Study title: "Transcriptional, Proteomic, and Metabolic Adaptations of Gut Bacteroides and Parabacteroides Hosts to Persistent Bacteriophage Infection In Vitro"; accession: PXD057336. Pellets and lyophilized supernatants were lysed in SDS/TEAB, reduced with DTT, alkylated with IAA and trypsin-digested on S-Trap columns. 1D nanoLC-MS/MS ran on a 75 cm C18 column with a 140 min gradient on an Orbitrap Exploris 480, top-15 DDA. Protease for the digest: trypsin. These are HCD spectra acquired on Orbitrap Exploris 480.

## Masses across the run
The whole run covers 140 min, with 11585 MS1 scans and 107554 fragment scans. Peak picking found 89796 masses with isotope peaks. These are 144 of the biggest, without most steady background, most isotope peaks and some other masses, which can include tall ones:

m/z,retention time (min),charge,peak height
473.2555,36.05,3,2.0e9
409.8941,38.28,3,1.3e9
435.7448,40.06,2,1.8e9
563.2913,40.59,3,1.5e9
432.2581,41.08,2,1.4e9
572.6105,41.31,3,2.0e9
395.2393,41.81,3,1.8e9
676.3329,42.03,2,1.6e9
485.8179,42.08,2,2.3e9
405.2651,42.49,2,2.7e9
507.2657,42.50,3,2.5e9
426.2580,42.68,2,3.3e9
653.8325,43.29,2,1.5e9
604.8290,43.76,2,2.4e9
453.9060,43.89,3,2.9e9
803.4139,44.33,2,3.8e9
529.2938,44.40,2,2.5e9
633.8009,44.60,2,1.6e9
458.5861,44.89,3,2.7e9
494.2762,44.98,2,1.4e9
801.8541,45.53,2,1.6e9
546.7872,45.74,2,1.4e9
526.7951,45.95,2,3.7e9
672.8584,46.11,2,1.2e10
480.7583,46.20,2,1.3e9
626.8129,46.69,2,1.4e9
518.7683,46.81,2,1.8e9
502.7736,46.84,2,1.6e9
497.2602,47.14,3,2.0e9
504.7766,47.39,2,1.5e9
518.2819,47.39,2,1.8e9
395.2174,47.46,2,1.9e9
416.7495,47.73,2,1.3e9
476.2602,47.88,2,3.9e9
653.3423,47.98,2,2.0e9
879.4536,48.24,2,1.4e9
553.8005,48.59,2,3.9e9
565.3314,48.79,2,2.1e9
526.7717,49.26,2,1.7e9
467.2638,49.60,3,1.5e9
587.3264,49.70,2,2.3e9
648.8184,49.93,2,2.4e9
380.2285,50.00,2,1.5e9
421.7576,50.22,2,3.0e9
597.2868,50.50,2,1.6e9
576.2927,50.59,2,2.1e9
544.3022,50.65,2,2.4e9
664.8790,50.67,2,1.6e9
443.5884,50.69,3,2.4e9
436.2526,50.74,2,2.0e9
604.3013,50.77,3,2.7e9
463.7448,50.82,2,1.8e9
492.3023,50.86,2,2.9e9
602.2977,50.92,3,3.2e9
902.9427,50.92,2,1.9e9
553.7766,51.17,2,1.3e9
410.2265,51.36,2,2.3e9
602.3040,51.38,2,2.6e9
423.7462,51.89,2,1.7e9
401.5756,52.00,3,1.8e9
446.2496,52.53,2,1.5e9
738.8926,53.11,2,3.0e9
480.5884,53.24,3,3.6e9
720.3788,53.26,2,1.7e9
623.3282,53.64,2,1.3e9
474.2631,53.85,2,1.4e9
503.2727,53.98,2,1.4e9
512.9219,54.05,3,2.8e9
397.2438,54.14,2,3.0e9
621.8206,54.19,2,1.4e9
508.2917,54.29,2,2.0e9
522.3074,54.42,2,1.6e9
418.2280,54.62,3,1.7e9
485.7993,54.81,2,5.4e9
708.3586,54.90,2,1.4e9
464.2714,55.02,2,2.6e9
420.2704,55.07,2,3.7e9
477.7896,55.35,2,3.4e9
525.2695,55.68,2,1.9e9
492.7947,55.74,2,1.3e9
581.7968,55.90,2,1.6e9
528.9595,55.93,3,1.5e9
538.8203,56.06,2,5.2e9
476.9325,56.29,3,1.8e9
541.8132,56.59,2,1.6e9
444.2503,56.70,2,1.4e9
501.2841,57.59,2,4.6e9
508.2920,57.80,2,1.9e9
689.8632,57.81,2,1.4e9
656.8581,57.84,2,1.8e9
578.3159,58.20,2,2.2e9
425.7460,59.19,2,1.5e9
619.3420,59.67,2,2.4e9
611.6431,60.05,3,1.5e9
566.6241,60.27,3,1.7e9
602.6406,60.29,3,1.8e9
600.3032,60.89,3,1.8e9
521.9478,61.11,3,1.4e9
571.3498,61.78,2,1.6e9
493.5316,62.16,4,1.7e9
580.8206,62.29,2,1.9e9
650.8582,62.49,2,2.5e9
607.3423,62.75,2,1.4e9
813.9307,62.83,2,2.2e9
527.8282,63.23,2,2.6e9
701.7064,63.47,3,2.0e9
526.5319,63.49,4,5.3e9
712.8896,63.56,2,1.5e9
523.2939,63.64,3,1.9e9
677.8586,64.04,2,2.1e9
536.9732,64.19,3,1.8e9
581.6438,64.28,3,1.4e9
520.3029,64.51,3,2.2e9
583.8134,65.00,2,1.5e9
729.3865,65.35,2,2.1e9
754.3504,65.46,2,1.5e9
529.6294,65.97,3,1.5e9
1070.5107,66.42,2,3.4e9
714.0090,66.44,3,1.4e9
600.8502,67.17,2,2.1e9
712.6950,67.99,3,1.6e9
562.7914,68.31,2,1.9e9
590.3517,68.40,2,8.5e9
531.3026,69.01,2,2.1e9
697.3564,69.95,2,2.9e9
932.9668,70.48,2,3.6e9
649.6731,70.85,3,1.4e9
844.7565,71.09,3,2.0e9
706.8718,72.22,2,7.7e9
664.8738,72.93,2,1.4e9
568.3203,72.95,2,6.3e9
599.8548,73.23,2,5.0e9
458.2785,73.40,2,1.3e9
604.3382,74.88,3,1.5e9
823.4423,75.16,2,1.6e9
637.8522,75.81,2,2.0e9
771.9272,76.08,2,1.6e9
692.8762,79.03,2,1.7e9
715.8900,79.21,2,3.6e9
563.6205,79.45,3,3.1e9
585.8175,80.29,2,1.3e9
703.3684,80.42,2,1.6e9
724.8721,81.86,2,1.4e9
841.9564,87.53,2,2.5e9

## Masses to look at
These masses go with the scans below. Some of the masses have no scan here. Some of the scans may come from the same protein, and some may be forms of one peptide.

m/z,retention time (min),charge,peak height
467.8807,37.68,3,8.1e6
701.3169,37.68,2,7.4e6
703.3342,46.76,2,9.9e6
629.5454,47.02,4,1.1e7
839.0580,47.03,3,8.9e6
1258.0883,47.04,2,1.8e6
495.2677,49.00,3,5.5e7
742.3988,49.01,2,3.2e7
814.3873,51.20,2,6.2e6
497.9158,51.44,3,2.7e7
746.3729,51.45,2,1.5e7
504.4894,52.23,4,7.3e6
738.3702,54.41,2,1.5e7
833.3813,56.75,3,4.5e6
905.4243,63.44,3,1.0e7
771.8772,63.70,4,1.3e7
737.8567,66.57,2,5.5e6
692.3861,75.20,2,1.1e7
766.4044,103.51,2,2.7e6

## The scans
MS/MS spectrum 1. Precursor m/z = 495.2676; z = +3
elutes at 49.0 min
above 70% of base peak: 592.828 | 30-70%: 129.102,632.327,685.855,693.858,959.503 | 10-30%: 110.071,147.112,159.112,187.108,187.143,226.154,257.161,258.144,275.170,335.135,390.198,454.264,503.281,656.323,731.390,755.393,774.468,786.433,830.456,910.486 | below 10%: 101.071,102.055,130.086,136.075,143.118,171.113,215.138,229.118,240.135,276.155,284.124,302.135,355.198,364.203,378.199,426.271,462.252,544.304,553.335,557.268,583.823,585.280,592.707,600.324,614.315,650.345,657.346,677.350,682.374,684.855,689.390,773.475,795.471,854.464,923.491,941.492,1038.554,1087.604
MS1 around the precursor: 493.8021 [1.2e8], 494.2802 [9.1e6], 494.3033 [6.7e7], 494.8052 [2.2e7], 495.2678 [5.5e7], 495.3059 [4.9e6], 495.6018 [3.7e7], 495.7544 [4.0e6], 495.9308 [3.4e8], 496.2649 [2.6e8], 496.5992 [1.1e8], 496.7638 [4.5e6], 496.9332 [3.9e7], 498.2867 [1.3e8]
Ion assignments: 147.112 y1 +K, 276.155 y2 +E, 689.390 y6, 786.433 y7 +P, 923.491 y8 +H, 462.252 y8 2+, 600.324 y10 2+ +YL, 657.346 y11 2+ +N, 685.855 y12 2+ +G, 171.113 b2 +IG, 129.102 y1-H2O, 130.086 y1-NH3, 258.144 y2-H2O, 677.350 y12-NH3 2+, 143.118 a2, 257.161 a3, 335.135 GNY internal, 101.071 imm. Q, 102.055 imm. E, 110.071 imm. H, 136.075 imm. Y
Putative peptide: IGNYLHPSQVVEK
Confidence: 99%
Also possible: none in contention
Apparently also in the isolation window: VSDPKEVVELDQK, charge 3, m/z 495.93; its peaks: 187.108 b2, 275.170 y2, 302.135 b3, 390.198 y3, 503.281 y4, 632.327 y5, 656.323 b6, 731.390 y6, 755.393 b7, 830.456 y7, 854.464 b8, 959.503 y8, 1087.604 y9

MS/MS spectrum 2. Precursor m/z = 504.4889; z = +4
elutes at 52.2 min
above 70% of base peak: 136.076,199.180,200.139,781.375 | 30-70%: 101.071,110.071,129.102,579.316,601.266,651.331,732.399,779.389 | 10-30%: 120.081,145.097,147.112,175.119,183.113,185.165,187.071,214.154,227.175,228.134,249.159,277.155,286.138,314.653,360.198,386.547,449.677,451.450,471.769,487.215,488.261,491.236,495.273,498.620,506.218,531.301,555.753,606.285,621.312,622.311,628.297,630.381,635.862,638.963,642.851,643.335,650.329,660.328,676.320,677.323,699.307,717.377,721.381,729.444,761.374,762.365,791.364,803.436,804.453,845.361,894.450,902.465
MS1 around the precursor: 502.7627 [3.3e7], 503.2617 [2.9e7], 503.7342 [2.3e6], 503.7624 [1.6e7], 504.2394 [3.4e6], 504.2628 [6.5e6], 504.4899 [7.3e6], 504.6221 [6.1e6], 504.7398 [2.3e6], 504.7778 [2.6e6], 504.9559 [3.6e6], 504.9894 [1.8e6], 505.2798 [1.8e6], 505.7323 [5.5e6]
Ion assignments: 175.119 y1 +R, 360.198 y3 +AN, 491.236 y4 +M, 628.297 y5 +H, 314.653 y5 2+, 791.364 y6 +Y, 601.266 y14 3+, 638.963 y15 3+ +L, 555.753 b9 2+, 185.165 a2, 110.071 imm. H, 136.076 imm. Y
Putative peptide: VLHRDDMENIYHMANR via the M+1 peak
Confidence: 95%
Also possible: none in contention

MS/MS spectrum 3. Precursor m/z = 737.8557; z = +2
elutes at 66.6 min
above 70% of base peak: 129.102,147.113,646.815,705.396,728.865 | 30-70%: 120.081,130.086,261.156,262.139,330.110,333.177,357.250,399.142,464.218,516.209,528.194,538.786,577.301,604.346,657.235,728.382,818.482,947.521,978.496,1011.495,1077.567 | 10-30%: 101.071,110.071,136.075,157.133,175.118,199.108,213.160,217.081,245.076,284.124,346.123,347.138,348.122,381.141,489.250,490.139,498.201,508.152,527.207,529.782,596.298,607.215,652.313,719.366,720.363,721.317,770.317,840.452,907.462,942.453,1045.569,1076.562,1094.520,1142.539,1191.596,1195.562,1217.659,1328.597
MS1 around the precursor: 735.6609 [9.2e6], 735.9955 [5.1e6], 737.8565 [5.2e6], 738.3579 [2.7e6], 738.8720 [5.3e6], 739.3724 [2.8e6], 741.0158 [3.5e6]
Ion assignments: 147.113 y1 +K, 262.139 y2 +D, 333.177 y3 +A, 464.218 y4 +M, 577.301 y5 +L, 705.396 y6 +K, 818.482 y7 +I, 947.521 y8 +E, 1076.562 y9 +E, 538.786 y9 2+, 1191.596 y10 +D, 596.298 y10 2+, 284.124 b3 +(-17.03)-QAT, 528.194 b5 +DE, 657.235 b6 +E, 770.317 b7 +I, 1011.495 b9 +KL, 1142.539 b10 +M, 1328.597 b12 +AD, 129.102 y1-H2O, 130.086 y1-NH3, 529.782 y9-H2O 2+, 381.141 b4-H2O, 1195.562 b11-H2O, 217.081 TD internal, 245.076 DE internal, 346.123 TDE internal, 101.071 imm. Q
Putative peptide: (-17.03)-QATDEEIKLMADK
Confidence: 99%
Also possible: none in contention

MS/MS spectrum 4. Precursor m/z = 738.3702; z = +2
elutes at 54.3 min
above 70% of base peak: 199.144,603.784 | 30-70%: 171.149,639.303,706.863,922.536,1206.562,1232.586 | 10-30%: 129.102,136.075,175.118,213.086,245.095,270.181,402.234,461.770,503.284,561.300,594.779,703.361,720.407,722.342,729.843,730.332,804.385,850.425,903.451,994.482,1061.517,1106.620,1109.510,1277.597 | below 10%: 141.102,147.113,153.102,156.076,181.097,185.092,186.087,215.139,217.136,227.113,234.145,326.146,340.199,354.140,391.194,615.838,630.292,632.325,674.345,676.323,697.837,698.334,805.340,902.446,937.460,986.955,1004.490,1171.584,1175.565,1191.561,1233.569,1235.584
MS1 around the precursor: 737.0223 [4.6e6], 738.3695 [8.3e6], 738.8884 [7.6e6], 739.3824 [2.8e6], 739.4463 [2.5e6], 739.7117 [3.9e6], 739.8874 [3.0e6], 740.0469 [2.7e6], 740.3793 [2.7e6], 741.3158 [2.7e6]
Ion assignments: 147.113 y1 +K, 234.145 y2 +S, 402.234 y4 +PA, 503.284 y5 +T, 632.325 y6 +E, 703.361 y7 +A, 850.425 y8 +F, 937.460 y9 +S, 994.482 y10 +G, 1109.510 y11 +D, 1206.562 y12 +P, 603.784 y12 2+, 1277.597 y13 +A, 639.303 y13 2+, 199.144 b2 +VV, 270.181 b3 +A, 129.102 y1-H2O, 594.779 y12-H2O 2+, 630.292 y13-H2O 2+, 171.149 a2, 185.092 PD-CO internal, 213.086 PD internal
Putative peptide: VVAPDGSFAETPASK
Confidence: 99%
Also possible: none in contention

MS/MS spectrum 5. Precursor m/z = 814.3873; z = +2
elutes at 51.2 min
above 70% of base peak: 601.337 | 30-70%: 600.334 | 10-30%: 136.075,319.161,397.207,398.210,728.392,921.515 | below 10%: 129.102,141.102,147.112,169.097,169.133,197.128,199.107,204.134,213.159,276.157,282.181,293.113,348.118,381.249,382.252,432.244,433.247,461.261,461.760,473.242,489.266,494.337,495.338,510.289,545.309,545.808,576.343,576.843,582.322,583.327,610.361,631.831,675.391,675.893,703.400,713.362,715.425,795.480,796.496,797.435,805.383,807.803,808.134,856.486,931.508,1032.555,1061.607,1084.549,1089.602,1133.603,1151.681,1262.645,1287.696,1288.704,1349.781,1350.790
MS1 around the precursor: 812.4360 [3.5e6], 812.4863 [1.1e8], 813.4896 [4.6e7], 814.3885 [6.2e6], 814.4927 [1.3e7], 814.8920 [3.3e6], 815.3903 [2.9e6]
Ion assignments: 147.112 y1 +K, 276.157 y2 +E, 703.400 y6, 931.508 y8 +DL, 1032.555 y9 +T, 1133.603 y10 +T, 1262.645 y11 +E, 631.831 y11 2+, 713.362 y12 2+ +Y, 129.102 y1-H2O, 348.118 b3-H2O, 805.383 precursor-H2O 2+, 136.075 imm. Y
Putative peptide: DSYETTDLGEKIEK
Confidence: 90%
Also possible: none in contention

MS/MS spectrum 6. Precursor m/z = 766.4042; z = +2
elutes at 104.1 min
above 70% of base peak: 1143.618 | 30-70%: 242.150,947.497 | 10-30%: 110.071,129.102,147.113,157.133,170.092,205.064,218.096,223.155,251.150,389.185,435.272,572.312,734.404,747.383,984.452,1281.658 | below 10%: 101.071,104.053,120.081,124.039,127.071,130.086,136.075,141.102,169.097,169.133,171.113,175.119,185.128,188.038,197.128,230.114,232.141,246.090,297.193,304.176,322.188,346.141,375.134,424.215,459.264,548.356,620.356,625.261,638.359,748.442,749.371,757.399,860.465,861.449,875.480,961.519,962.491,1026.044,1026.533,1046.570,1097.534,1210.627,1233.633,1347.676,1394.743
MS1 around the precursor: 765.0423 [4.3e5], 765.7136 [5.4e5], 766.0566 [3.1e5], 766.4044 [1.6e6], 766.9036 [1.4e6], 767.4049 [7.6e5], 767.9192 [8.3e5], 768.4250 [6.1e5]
Ion assignments: nothing assigned
Putative peptide: not identified

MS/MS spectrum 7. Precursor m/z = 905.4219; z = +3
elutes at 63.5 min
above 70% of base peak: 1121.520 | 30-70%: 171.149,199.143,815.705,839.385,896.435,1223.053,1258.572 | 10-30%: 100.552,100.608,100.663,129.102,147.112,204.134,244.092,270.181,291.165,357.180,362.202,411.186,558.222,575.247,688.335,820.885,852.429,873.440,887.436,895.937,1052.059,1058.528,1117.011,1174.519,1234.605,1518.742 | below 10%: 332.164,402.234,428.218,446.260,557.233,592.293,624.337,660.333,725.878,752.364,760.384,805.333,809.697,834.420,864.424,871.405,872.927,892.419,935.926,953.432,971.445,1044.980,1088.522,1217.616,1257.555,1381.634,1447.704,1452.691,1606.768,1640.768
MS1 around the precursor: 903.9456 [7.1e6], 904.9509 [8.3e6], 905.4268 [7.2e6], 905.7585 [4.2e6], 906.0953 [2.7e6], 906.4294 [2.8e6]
Compared with scan 4, the neutral mass is about 1238.52 Da heavier. Recurring here: that scan's b2, b3 and y1. Shifted by that mass, divided by the ion's charge: scan 4's y4 to 1640.768 (y15 here), y12 2+ to 1223.053 (y23 2+ here), y13 2+ to 1258.572 (y24 2+ here).
Ion assignments: 147.112 y1 +K, 446.260 y4 +LGE, 892.419 y8, 1257.555 y11 +DSY, 1640.768 y15, 820.885 y15 2+, 871.405 y16 2+ +T, 935.926 y17 2+ +E, 971.445 y18 2+ +A, 1044.980 y19 2+ +F, 1117.011 y21 2+ +GS, 1174.519 y22 2+ +D, 1223.053 y23 2+ +P, 815.705 y23 3+, 1258.572 y24 2+ +A, 839.385 y24 3+, 199.143 b2 +VV, 270.181 b3 +A, 129.102 y1-H2O, 171.149 a2, 575.247 PDGSFA internal
Putative peptide: VVAPDGSFAETPASKDSYETTDLGEK
Confidence: 98%
Also possible: none in contention
Apparently also in the isolation window: AASEFEALRLETEASGK, charge 2, m/z 904.96; its peaks: 204.134 y2, 291.165 y3, 362.202 y4, 592.293 y6, 834.420 y8, 1217.616 b11, 1447.704 b13, 1518.742 b14

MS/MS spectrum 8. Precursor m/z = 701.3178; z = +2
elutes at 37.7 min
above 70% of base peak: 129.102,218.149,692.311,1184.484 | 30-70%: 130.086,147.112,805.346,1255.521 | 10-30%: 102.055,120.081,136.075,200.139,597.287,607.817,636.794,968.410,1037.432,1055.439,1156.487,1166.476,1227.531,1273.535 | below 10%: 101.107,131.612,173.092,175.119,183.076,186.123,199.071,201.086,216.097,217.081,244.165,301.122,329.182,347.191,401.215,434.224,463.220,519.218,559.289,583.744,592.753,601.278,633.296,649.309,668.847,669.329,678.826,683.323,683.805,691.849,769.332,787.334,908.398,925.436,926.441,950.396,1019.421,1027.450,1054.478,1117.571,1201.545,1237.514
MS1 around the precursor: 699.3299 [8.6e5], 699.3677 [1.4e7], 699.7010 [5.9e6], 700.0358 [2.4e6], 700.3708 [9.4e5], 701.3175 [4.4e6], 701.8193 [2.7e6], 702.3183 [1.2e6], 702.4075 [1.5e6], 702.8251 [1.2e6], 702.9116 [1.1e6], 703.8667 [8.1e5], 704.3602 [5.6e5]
Ion assignments: 147.112 y1 +K, 218.149 y2 +A, 347.191 y3 +E, 434.224 y4 +S, 597.287 y5 +Y, 769.332 y7 +GD, 925.436 y8 +R, 463.220 y8 2+, 1054.478 y9 +E, 1201.545 y10 +F, 601.278 y10 2+, 636.794 y11 2+ +A, 201.086 b2 +EA, 633.296 b5 +FER, 805.346 b7 +GD, 968.410 b8 +Y, 1055.439 b9 +S, 1184.484 b10 +E, 1255.521 b11 +A, 129.102 y1-H2O, 130.086 y1-NH3, 200.139 y2-H2O, 329.182 y3-H2O, 183.076 b2-H2O, 787.334 b7-H2O, 950.396 b8-H2O, 1037.432 b9-H2O, 519.218 b9-H2O 2+, 1166.476 b10-H2O, 583.744 b10-H2O 2+, 1237.514 b11-H2O, 102.055 a1, 173.092 a2, 1027.450 a9, 1156.487 a10, 1227.531 a11, 692.311 precursor-H2O 2+, 199.071 SE-H2O internal, 217.081 SE internal, 101.107 imm. K, 120.081 imm. F, 136.075 imm. Y, 926.441 y8 isotope
Putative peptide: EAFERGDYSEAK
Confidence: 99%
Also possible: none in contention

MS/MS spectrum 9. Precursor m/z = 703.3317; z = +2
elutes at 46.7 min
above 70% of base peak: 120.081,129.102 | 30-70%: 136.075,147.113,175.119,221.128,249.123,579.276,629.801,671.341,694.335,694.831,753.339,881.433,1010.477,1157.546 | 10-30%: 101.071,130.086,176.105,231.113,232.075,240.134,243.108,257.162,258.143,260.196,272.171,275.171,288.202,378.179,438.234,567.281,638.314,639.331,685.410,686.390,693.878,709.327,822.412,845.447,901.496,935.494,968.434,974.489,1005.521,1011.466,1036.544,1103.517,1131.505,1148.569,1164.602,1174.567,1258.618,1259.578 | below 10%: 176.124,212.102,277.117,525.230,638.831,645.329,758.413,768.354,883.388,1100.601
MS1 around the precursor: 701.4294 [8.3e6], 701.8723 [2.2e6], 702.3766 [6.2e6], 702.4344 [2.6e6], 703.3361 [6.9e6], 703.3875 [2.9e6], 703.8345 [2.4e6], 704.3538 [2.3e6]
Ion assignments: 147.113 y1 +K, 275.171 y2 +Q, 438.234 y3 +Y, 567.281 y4 +E, 638.314 y5 +A, 753.339 y6 +D, 881.433 y7 +K, 1010.477 y8 +E, 1157.546 y9 +F, 579.276 y9 2+, 629.801 y10 2+ +T, 249.123 b2 +FT, 525.230 b4 +FE, 768.354 b6 +KD, 968.434 b8 +AE, 1131.505 b9 +Y, 129.102 y1-H2O, 130.086 y1-NH3, 257.162 y2-H2O, 258.143 y2-NH3, 231.113 b2-H2O, 378.179 b3-H2O, 221.128 a2, 694.335 precursor-H2O 2+, 277.117 FE internal, 101.071 imm. Q, 120.081 imm. F, 136.075 imm. Y, 694.831 precursor-H2O 2+ isotope
Putative peptide: FTFEKDAEYQK
Confidence: 99%
Also possible: none in contention

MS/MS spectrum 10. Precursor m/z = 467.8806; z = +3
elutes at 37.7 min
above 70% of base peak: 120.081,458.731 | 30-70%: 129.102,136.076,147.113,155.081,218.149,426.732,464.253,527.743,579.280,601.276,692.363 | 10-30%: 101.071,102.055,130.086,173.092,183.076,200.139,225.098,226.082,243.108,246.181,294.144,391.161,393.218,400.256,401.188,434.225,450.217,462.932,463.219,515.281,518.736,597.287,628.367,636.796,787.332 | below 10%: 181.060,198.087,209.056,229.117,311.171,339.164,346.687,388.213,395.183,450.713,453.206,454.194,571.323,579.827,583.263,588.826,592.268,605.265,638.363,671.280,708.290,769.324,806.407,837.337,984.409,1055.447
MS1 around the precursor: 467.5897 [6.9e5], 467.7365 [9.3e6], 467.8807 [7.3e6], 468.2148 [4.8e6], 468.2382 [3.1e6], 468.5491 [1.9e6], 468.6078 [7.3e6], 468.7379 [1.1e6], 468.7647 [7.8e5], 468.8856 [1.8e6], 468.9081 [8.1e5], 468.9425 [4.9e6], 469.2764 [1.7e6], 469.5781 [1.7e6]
The same neutral mass as scan 8, at another charge and at about the same time. Recurring here: that scan's b9, y1, y2, y4, y5, y8 2+, y10 2+ and y11 2+.
Ion assignments: 147.113 y1 +K, 218.149 y2 +A, 434.225 y4 +SE, 597.287 y5 +Y, 463.219 y8 2+ +RGD, 527.743 y9 2+ +E, 601.276 y10 2+ +F, 401.188 y10 3+, 636.796 y11 2+ +A, 1055.447 b9, 129.102 y1-H2O, 130.086 y1-NH3, 200.139 y2-H2O, 579.280 y5-H2O, 518.736 y9-H2O 2+, 592.268 y10-H2O 2+, 183.076 b2-H2O, 787.332 b7-H2O, 102.055 a1, 173.092 a2, 120.081 imm. F, 136.076 imm. Y
Putative peptide: EAFERGDYSEAK
Confidence: 99%
Also possible: none in contention
Apparently also in the isolation window: QNLDAM(+15.99)VK, charge 2, m/z 467.74; its peaks: 243.108 b2, 246.181 y2, 393.218 y3, 464.253 y4, 692.363 y6, 806.407 y7

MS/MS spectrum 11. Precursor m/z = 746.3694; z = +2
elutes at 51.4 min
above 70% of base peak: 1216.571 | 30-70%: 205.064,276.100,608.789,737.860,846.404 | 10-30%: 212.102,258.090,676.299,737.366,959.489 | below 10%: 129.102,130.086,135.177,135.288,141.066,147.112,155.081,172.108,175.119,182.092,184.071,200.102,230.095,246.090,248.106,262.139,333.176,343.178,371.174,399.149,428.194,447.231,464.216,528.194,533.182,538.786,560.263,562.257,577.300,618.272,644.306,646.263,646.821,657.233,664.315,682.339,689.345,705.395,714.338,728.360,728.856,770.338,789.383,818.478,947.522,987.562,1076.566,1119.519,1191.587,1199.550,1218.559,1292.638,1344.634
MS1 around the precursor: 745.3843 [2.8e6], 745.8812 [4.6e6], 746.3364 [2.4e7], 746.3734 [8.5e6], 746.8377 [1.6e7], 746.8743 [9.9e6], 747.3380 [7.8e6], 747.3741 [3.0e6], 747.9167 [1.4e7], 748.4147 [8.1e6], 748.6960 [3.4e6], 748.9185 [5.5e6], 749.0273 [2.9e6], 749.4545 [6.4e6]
Against scan 3, the neutral mass is about 17.03 Da heavier. Recurring here: that scan's y4, y5, y6, y7, y8, y9, y9 2+ and y10.
Ion assignments: 147.112 y1 +K, 262.139 y2 +D, 333.176 y3 +A, 464.216 y4 +M, 577.300 y5 +L, 705.395 y6 +K, 818.478 y7 +I, 947.522 y8 +E, 1076.566 y9 +E, 538.786 y9 2+, 1191.587 y10 +D, 1292.638 y11 +T, 646.821 y11 2+, 682.339 y12 2+ +A, 200.102 b2 +QA, 129.102 y1-H2O, 130.086 y1-NH3, 182.092 b2-H2O, 399.149 b4-NH3, 528.194 b5-NH3, 657.233 b6-NH3, 664.315 b12-H2O 2+, 172.108 a2, 737.366 precursor-H2O 2+, 737.860 precursor-NH3 2+
Putative peptide: QATDEEIKLMADK
Confidence: 99%
Also possible: none in contention
Apparently also in the isolation window: M(+15.99)GAPC(+57.02)IGINDSGGAR, charge 2, m/z 746.34; its peaks: 175.119 y1, 205.064 b2, 276.100 b3, 447.231 y5, 533.182 b5, 562.257 y6, 646.263 b6, 676.299 y7, 789.383 y8, 846.404 y9, 959.489 y10, 1119.519 y11, 1216.571 y12, 1344.634 y14

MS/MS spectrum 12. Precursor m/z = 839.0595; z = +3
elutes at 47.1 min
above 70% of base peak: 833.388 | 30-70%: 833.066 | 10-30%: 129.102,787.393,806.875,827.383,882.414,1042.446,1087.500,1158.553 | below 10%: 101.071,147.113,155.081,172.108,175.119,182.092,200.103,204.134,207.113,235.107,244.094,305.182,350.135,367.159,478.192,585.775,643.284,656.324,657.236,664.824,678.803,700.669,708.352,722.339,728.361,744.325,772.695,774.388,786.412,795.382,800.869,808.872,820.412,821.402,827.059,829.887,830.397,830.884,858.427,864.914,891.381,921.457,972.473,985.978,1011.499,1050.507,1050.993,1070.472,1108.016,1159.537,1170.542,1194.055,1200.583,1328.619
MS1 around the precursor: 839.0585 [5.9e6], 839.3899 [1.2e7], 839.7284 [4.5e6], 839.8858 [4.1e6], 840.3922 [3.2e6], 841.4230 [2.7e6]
Compared with scan 11, this peptide measures about 1023.43 Da heavier. The peaks in common include that scan's b2 and y1. Moved by the same mass, divided by the ion's charge: scan 11's y9 2+ to 1050.507 (y20 2+ here), y12 2+ to 1194.055 (y23 2+ here).
Ion assignments: 147.113 y1 +K, 204.134 y2 +G, 305.182 y3 +T, 708.352 y8, 795.382 y9 +S, 882.414 y10 +S, 1042.446 y11 +C(+57.02), 1170.542 y12 +K, 585.775 y12 2+, 643.284 y13 2+ +D, 678.803 y14 2+ +A, 744.325 y15 2+ +M, 800.869 y16 2+ +L, 864.914 y17 2+ +K, 921.457 y18 2+ +I, 985.978 y19 2+ +E, 1050.507 y20 2+ +E, 1108.016 y21 2+ +D, 772.695 y22 3+ +T, 1194.055 y23 2+ +A, 200.103 b2 +QA, 129.102 y1-H2O, 182.092 b2-H2O, 657.236 b6-NH3, 1011.499 b9-NH3, 728.361 b13-H2O 2+, 808.872 b14-NH3 2+, 101.071 a1, 172.108 a2, 833.388 precursor-NH3 3+
Putative peptide: QATDEEIKLMADKC(+57.02)SSGGSTTTGK
Confidence: 99%
Also possible: none in contention

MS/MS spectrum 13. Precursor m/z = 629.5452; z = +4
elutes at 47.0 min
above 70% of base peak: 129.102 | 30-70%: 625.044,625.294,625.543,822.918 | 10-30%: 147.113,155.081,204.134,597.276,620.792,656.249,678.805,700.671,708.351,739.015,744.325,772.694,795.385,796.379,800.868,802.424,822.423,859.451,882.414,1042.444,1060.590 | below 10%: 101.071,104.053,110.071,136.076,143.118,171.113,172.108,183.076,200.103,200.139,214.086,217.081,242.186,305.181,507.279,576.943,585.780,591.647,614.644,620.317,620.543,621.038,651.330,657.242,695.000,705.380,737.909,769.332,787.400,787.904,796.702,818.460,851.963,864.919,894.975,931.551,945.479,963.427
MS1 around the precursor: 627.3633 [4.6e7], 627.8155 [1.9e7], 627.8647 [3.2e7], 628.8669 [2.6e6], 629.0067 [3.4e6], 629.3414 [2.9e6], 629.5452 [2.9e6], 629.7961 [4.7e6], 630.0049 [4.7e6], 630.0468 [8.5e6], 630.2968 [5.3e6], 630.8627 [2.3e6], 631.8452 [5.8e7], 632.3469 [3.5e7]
Same neutral mass as scan 12, at another charge and at about the same time. Shared peaks include scan 12's y10, y11, y12 2+, y14 2+, y15 2+, y16 2+, y17 2+ and y22 3+.
Ion assignments: 147.113 y1 +K, 204.134 y2 +G, 305.181 y3 +T, 507.279 y5 +TT, 651.330 y7 +GS, 708.351 y8 +G, 795.385 y9 +S, 882.414 y10 +S, 1042.444 y11 +C(+57.02), 585.780 y12 2+ +K, 678.805 y14 2+ +AD, 744.325 y15 2+ +M, 800.868 y16 2+ +L, 864.919 y17 2+ +K, 576.943 y17 3+, 614.644 y18 3+ +I, 700.671 y20 3+ +EE, 739.015 y21 3+ +D, 772.694 y22 3+ +T, 796.379 y23 3+ +A, 200.103 b2 +QA, 129.102 y1-H2O, 183.076 b2-NH3, 656.249 b6-H2O, 657.242 b6-NH3, 769.332 b7-H2O, 101.071 a1, 172.108 a2, 625.044 precursor-H2O 4+, 625.294 precursor-NH3 4+, 217.081 TD internal, 242.186 IK internal, 104.053 imm. M, 625.543 precursor-NH3 4+ isotope
Putative peptide: QATDEEIKLMADKC(+57.02)SSGGSTTTGK
Confidence: 99%
Also possible: none in contention

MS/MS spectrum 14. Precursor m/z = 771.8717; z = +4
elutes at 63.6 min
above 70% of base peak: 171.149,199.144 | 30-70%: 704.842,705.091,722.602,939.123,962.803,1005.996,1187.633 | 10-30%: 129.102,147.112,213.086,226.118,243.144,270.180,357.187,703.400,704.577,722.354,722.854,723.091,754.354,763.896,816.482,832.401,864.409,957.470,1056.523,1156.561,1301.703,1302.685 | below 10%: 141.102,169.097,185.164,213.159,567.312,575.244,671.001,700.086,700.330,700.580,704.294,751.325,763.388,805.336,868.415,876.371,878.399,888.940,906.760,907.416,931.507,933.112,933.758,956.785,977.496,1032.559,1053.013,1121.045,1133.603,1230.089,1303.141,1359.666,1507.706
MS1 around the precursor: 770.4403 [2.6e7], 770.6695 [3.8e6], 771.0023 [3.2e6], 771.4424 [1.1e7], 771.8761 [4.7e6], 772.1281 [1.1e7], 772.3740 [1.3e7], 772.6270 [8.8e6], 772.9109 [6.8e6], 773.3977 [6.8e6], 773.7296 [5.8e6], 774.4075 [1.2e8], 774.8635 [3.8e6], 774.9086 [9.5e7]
Relative to scan 7, the neutral mass is about 370.21 Da heavier. The peaks in common include that scan's b2, b3 and y1. Moved by the same mass, divided by the ion's charge: scan 7's y4 to 816.482 (y7 here), y15 2+ to 1005.996 (y18 2+ here), y16 2+ to 1056.523 (y19 2+ here), y17 2+ to 1121.045 (y20 2+ here), y18 2+ to 1156.561 (y21 2+ here).
Ion assignments: 147.112 y1 +K, 703.400 y6, 816.482 y7 +L, 931.507 y8 +D, 1032.559 y9 +T, 1133.603 y10 +T, 567.312 y10 2+, 957.470 y17 2+, 1005.996 y18 2+ +P, 671.001 y18 3+, 1056.523 y19 2+ +T, 1121.045 y20 2+ +E, 1156.561 y21 2+ +A, 1230.089 y22 2+ +F, 868.415 y24 3+ +GS, 906.760 y25 3+ +D, 939.123 y26 3+ +P, 199.144 b2 +VV, 270.180 b3 +A, 129.102 y1-H2O, 704.842 y12-NH3 2+, 171.149 a2, 141.102 AP-CO internal, 169.097 AP internal, 213.086 PD internal, 575.244 PDGSFA internal
Putative peptide: VVAPDGSFAETPASKDSYETTDLGEKIEK
Confidence: 90%
Also possible: none in contention
Apparently also in the isolation window: NKNPLIILESC(+57.02)DK, charge 2, m/z 772.41; its peaks: 243.144 b2, 357.187 b3, 751.325 y6, 864.409 y7, 977.496 y8, 1187.633 y10

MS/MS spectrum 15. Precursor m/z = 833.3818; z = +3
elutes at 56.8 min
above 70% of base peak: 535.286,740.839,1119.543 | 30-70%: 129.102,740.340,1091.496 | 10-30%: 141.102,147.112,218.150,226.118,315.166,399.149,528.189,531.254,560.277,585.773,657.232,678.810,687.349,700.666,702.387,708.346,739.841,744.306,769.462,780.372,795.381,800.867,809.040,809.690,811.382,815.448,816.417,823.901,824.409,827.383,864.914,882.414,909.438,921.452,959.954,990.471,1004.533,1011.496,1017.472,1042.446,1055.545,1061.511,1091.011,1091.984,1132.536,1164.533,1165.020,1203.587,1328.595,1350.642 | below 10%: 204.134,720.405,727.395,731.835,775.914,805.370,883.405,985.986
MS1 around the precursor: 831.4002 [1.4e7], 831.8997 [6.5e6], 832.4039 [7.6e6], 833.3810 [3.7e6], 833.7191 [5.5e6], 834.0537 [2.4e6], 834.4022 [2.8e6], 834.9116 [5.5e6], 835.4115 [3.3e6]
Compared with scan 13, the neutral mass is about 17.03 Da lighter. Recurring here: that scan's y8, y9, y10, y11, y12 2+, y14 2+, y16 2+ and y17 2+.
Ion assignments: 147.112 y1 +K, 204.134 y2 +G, 708.346 y8, 795.381 y9 +S, 882.414 y10 +S, 1042.446 y11 +C(+57.02), 585.773 y12 2+ +K, 678.810 y14 2+ +AD, 800.867 y16 2+ +LM, 864.914 y17 2+ +K, 921.452 y18 2+ +I, 985.986 y19 2+ +E, 399.149 b4, 528.189 b5 +E, 657.232 b6 +E, 1011.496 b9 +IKL, 1328.595 b12 +MAD, 129.102 y1-H2O, 827.383 precursor-H2O 3+, 315.166 ADK internal
Putative peptide: (-17.03)-QATDEEIKLMADKC(+57.02)SSGGSTTTGK
Confidence: 99%
Also possible: none in contention

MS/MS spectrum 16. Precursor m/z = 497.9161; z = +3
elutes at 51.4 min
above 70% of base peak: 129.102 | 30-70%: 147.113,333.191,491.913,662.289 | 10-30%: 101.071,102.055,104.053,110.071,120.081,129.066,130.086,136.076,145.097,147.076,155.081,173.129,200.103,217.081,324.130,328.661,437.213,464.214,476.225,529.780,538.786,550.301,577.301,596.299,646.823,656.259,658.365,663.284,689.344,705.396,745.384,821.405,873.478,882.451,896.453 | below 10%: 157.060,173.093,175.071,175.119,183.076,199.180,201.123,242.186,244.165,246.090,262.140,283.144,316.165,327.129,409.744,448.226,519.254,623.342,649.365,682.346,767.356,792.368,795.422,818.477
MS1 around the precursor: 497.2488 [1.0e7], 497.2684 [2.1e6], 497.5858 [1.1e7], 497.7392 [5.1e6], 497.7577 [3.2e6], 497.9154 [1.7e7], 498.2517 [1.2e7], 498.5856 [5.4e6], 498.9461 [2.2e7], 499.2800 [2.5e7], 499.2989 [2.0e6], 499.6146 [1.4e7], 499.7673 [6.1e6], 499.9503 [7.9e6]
The same neutral mass as scan 11, in a different charge state and at about the same time. Shared peaks include scan 11's y2, y4, y5, y6, y7, y9 2+, y11 2+ and y12 2+.
Ion assignments: 147.113 y1 +K, 262.140 y2 +D, 464.214 y4 +MA, 577.301 y5 +L, 705.396 y6 +K, 818.477 y7 +I, 409.744 y7 2+, 538.786 y9 2+ +EE, 596.299 y10 2+ +D, 646.823 y11 2+ +T, 682.346 y12 2+ +A, 200.103 b2 +QA, 129.102 y1-H2O, 130.086 y1-NH3, 529.780 y9-H2O 2+, 183.076 b2-NH3, 101.071 a1, 491.913 precursor-H2O 3+, 102.055 imm. E, 104.053 imm. M
Putative peptide: QATDEEIKLMADK
Confidence: 99%
Also possible: none in contention

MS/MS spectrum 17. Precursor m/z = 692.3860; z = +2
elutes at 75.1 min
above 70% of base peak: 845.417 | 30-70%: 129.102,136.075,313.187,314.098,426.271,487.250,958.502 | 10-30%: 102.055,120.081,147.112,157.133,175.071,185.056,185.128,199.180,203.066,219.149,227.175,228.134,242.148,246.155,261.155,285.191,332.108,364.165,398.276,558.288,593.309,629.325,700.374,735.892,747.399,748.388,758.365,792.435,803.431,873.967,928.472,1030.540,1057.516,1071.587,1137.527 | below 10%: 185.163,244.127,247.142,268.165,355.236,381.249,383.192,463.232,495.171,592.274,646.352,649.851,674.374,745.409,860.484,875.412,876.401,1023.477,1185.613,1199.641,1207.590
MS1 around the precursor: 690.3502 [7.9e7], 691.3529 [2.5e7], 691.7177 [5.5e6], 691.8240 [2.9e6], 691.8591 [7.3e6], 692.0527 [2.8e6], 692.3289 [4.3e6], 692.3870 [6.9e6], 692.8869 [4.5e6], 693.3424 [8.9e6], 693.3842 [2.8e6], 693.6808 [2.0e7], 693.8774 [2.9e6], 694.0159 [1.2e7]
Ion assignments: 147.112 y1 +K, 364.165 y3 +C(+57.02)G, 463.232 y4 +V, 592.274 y5 +E, 845.417 y8 +PGV, 958.502 y9 +L, 1071.587 y10 +I, 1199.641 y12 +GA, 185.128 b2 +IA, 242.148 b3 +G, 313.187 b4 +A, 426.271 b5 +I, 129.102 y1-H2O, 157.133 a2, 285.191 a4, 398.276 a5, 268.165 LPG internal, 355.236 GAIL internal, 381.249 ILPG internal, 383.192 PGVE internal, 102.055 imm. E
Putative peptide: IAGAILPGVEVC(+57.02)GK
Confidence: 99%
Also possible: none in contention
Apparently also in the isolation window: DSEYLATLKEGIEAAPENK, charge 3, m/z 693.34; its peaks: 203.066 b2, 261.155 y2, 332.108 b3, 487.250 y4, 495.171 b4, 558.288 y5, 629.325 y6, 758.365 y7, 928.472 y9, 1057.516 y10, 1185.613 y11, 1207.590 b11

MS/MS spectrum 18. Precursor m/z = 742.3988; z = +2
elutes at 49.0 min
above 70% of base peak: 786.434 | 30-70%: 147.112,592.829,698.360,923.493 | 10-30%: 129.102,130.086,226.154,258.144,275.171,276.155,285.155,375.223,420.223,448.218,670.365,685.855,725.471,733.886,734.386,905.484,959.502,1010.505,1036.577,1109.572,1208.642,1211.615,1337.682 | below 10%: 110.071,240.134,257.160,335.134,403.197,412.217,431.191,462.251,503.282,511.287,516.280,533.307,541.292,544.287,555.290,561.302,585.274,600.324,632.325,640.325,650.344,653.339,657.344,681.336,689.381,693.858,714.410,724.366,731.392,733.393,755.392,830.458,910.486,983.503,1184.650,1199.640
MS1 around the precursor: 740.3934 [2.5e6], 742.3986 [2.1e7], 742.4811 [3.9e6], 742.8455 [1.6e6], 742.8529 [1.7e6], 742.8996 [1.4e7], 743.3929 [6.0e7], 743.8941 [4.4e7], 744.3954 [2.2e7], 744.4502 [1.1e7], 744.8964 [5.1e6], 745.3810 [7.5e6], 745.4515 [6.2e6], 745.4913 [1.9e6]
The same neutral mass as scan 1, at another charge and at about the same time. Shared peaks include scan 1's y2, y6, y7, y8, y8 2+, y10 2+, y11 2+ and y12 2+.
Ion assignments: 147.112 y1 +K, 276.155 y2 +E, 375.223 y3 +V, 689.381 y6 +SQV, 786.434 y7 +P, 923.493 y8 +H, 462.251 y8 2+, 1036.577 y9 +L, 1199.640 y10 +Y, 600.324 y10 2+, 657.344 y11 2+ +N, 685.855 y12 2+ +G, 285.155 b3 +IGN, 448.218 b4 +Y, 561.302 b5 +L, 698.360 b6 +H, 1010.505 b9 +PSQ, 1109.572 b10 +V, 555.290 b10 2+, 1208.642 b11 +V, 1337.682 b12 +E, 129.102 y1-H2O, 130.086 y1-NH3, 258.144 y2-H2O, 905.484 y8-H2O, 431.191 b4-NH3, 681.336 b6-NH3, 257.160 a3, 420.223 a4, 533.307 a5, 670.365 a6, 733.393 precursor-H2O 2+, 733.886 precursor-NH3 2+, 335.134 GNY internal, 412.217 PSQV internal, 511.287 PSQVV internal, 640.325 PSQVVE internal, 110.071 imm. H, 734.386 precursor-NH3 2+ isotope
Putative peptide: IGNYLHPSQVVEK
Confidence: 99%
Also possible: none in contention
Apparently also in the isolation window: VSDPKEVVELDQK, charge 2, m/z 743.39; its peaks: 275.171 y2, 503.282 y4, 632.325 y5, 731.392 y6, 755.392 b7, 830.458 y7, 959.502 y8, 983.503 b9, 1184.650 y10, 1211.615 b11

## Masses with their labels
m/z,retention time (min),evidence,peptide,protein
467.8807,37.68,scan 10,EAFERGDYSEAK,Lipoprotein (A0AAQ0RQA5)
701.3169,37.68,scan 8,EAFERGDYSEAK,Lipoprotein (A0AAQ0RQA5)
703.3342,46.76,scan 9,FTFEKDAEYQK,Lipoprotein (A0AAQ0RQA5)
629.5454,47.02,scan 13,QATDEEIKLMADKC(+57.02)SSGGSTTTGK,Iron-containing alcohol dehydrogenase (A0AAQ0RSI3)
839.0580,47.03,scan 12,QATDEEIKLMADKC(+57.02)SSGGSTTTGK,Iron-containing alcohol dehydrogenase (A0AAQ0RSI3)
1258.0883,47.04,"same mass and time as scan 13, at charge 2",QATDEEIKLMADKC(+57.02)SSGGSTTTGK,Iron-containing alcohol dehydrogenase (A0AAQ0RSI3)
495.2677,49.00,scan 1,IGNYLHPSQVVEK,Lipoprotein (A0AAQ0RQA5)
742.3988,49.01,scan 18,IGNYLHPSQVVEK,Lipoprotein (A0AAQ0RQA5)
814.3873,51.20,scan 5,DSYETTDLGEKIEK,Lipoprotein (A0AAQ0RQA5)
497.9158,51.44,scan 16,QATDEEIKLMADK,Iron-containing alcohol dehydrogenase (A0AAQ0RSI3)
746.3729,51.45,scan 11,QATDEEIKLMADK,Iron-containing alcohol dehydrogenase (A0AAQ0RSI3)
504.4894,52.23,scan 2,VLHRDDMENIYHMANR via the M+1 peak,Iron-containing alcohol dehydrogenase (A0AAQ0RSI3)
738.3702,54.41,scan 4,VVAPDGSFAETPASK,Lipoprotein (A0AAQ0RQA5)
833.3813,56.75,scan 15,(-17.03)-QATDEEIKLMADKC(+57.02)SSGGSTTTGK,Iron-containing alcohol dehydrogenase (A0AAQ0RSI3)
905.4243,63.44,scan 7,VVAPDGSFAETPASKDSYETTDLGEK,Lipoprotein (A0AAQ0RQA5)
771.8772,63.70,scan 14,VVAPDGSFAETPASKDSYETTDLGEKIEK,Lipoprotein (A0AAQ0RQA5)
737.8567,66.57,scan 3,(-17.03)-QATDEEIKLMADK,Iron-containing alcohol dehydrogenase (A0AAQ0RSI3)
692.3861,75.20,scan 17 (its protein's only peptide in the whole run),IAGAILPGVEVC(+57.02)GK,mrdA (rests on one peptide)
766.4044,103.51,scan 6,no label,-

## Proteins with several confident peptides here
- Scans 1, 4, 5, 7, 8, 9, 10, 14 and 18: 7 peptides of Lipoprotein (DWX27_21285, A0AAQ0RQA5, Bacteroides intestinalis). These scans cover residues 33-44, 101-124 and 160-188 of its 275 residues.
- Scans 2, 3, 11, 12, 13, 15 and 16: 3 peptides of Iron-containing alcohol dehydrogenase (DWX27_07410, A0AAQ0RSI3, Bacteroides intestinalis). These scans cover residues 353-376 and 379-394 of its 394 residues.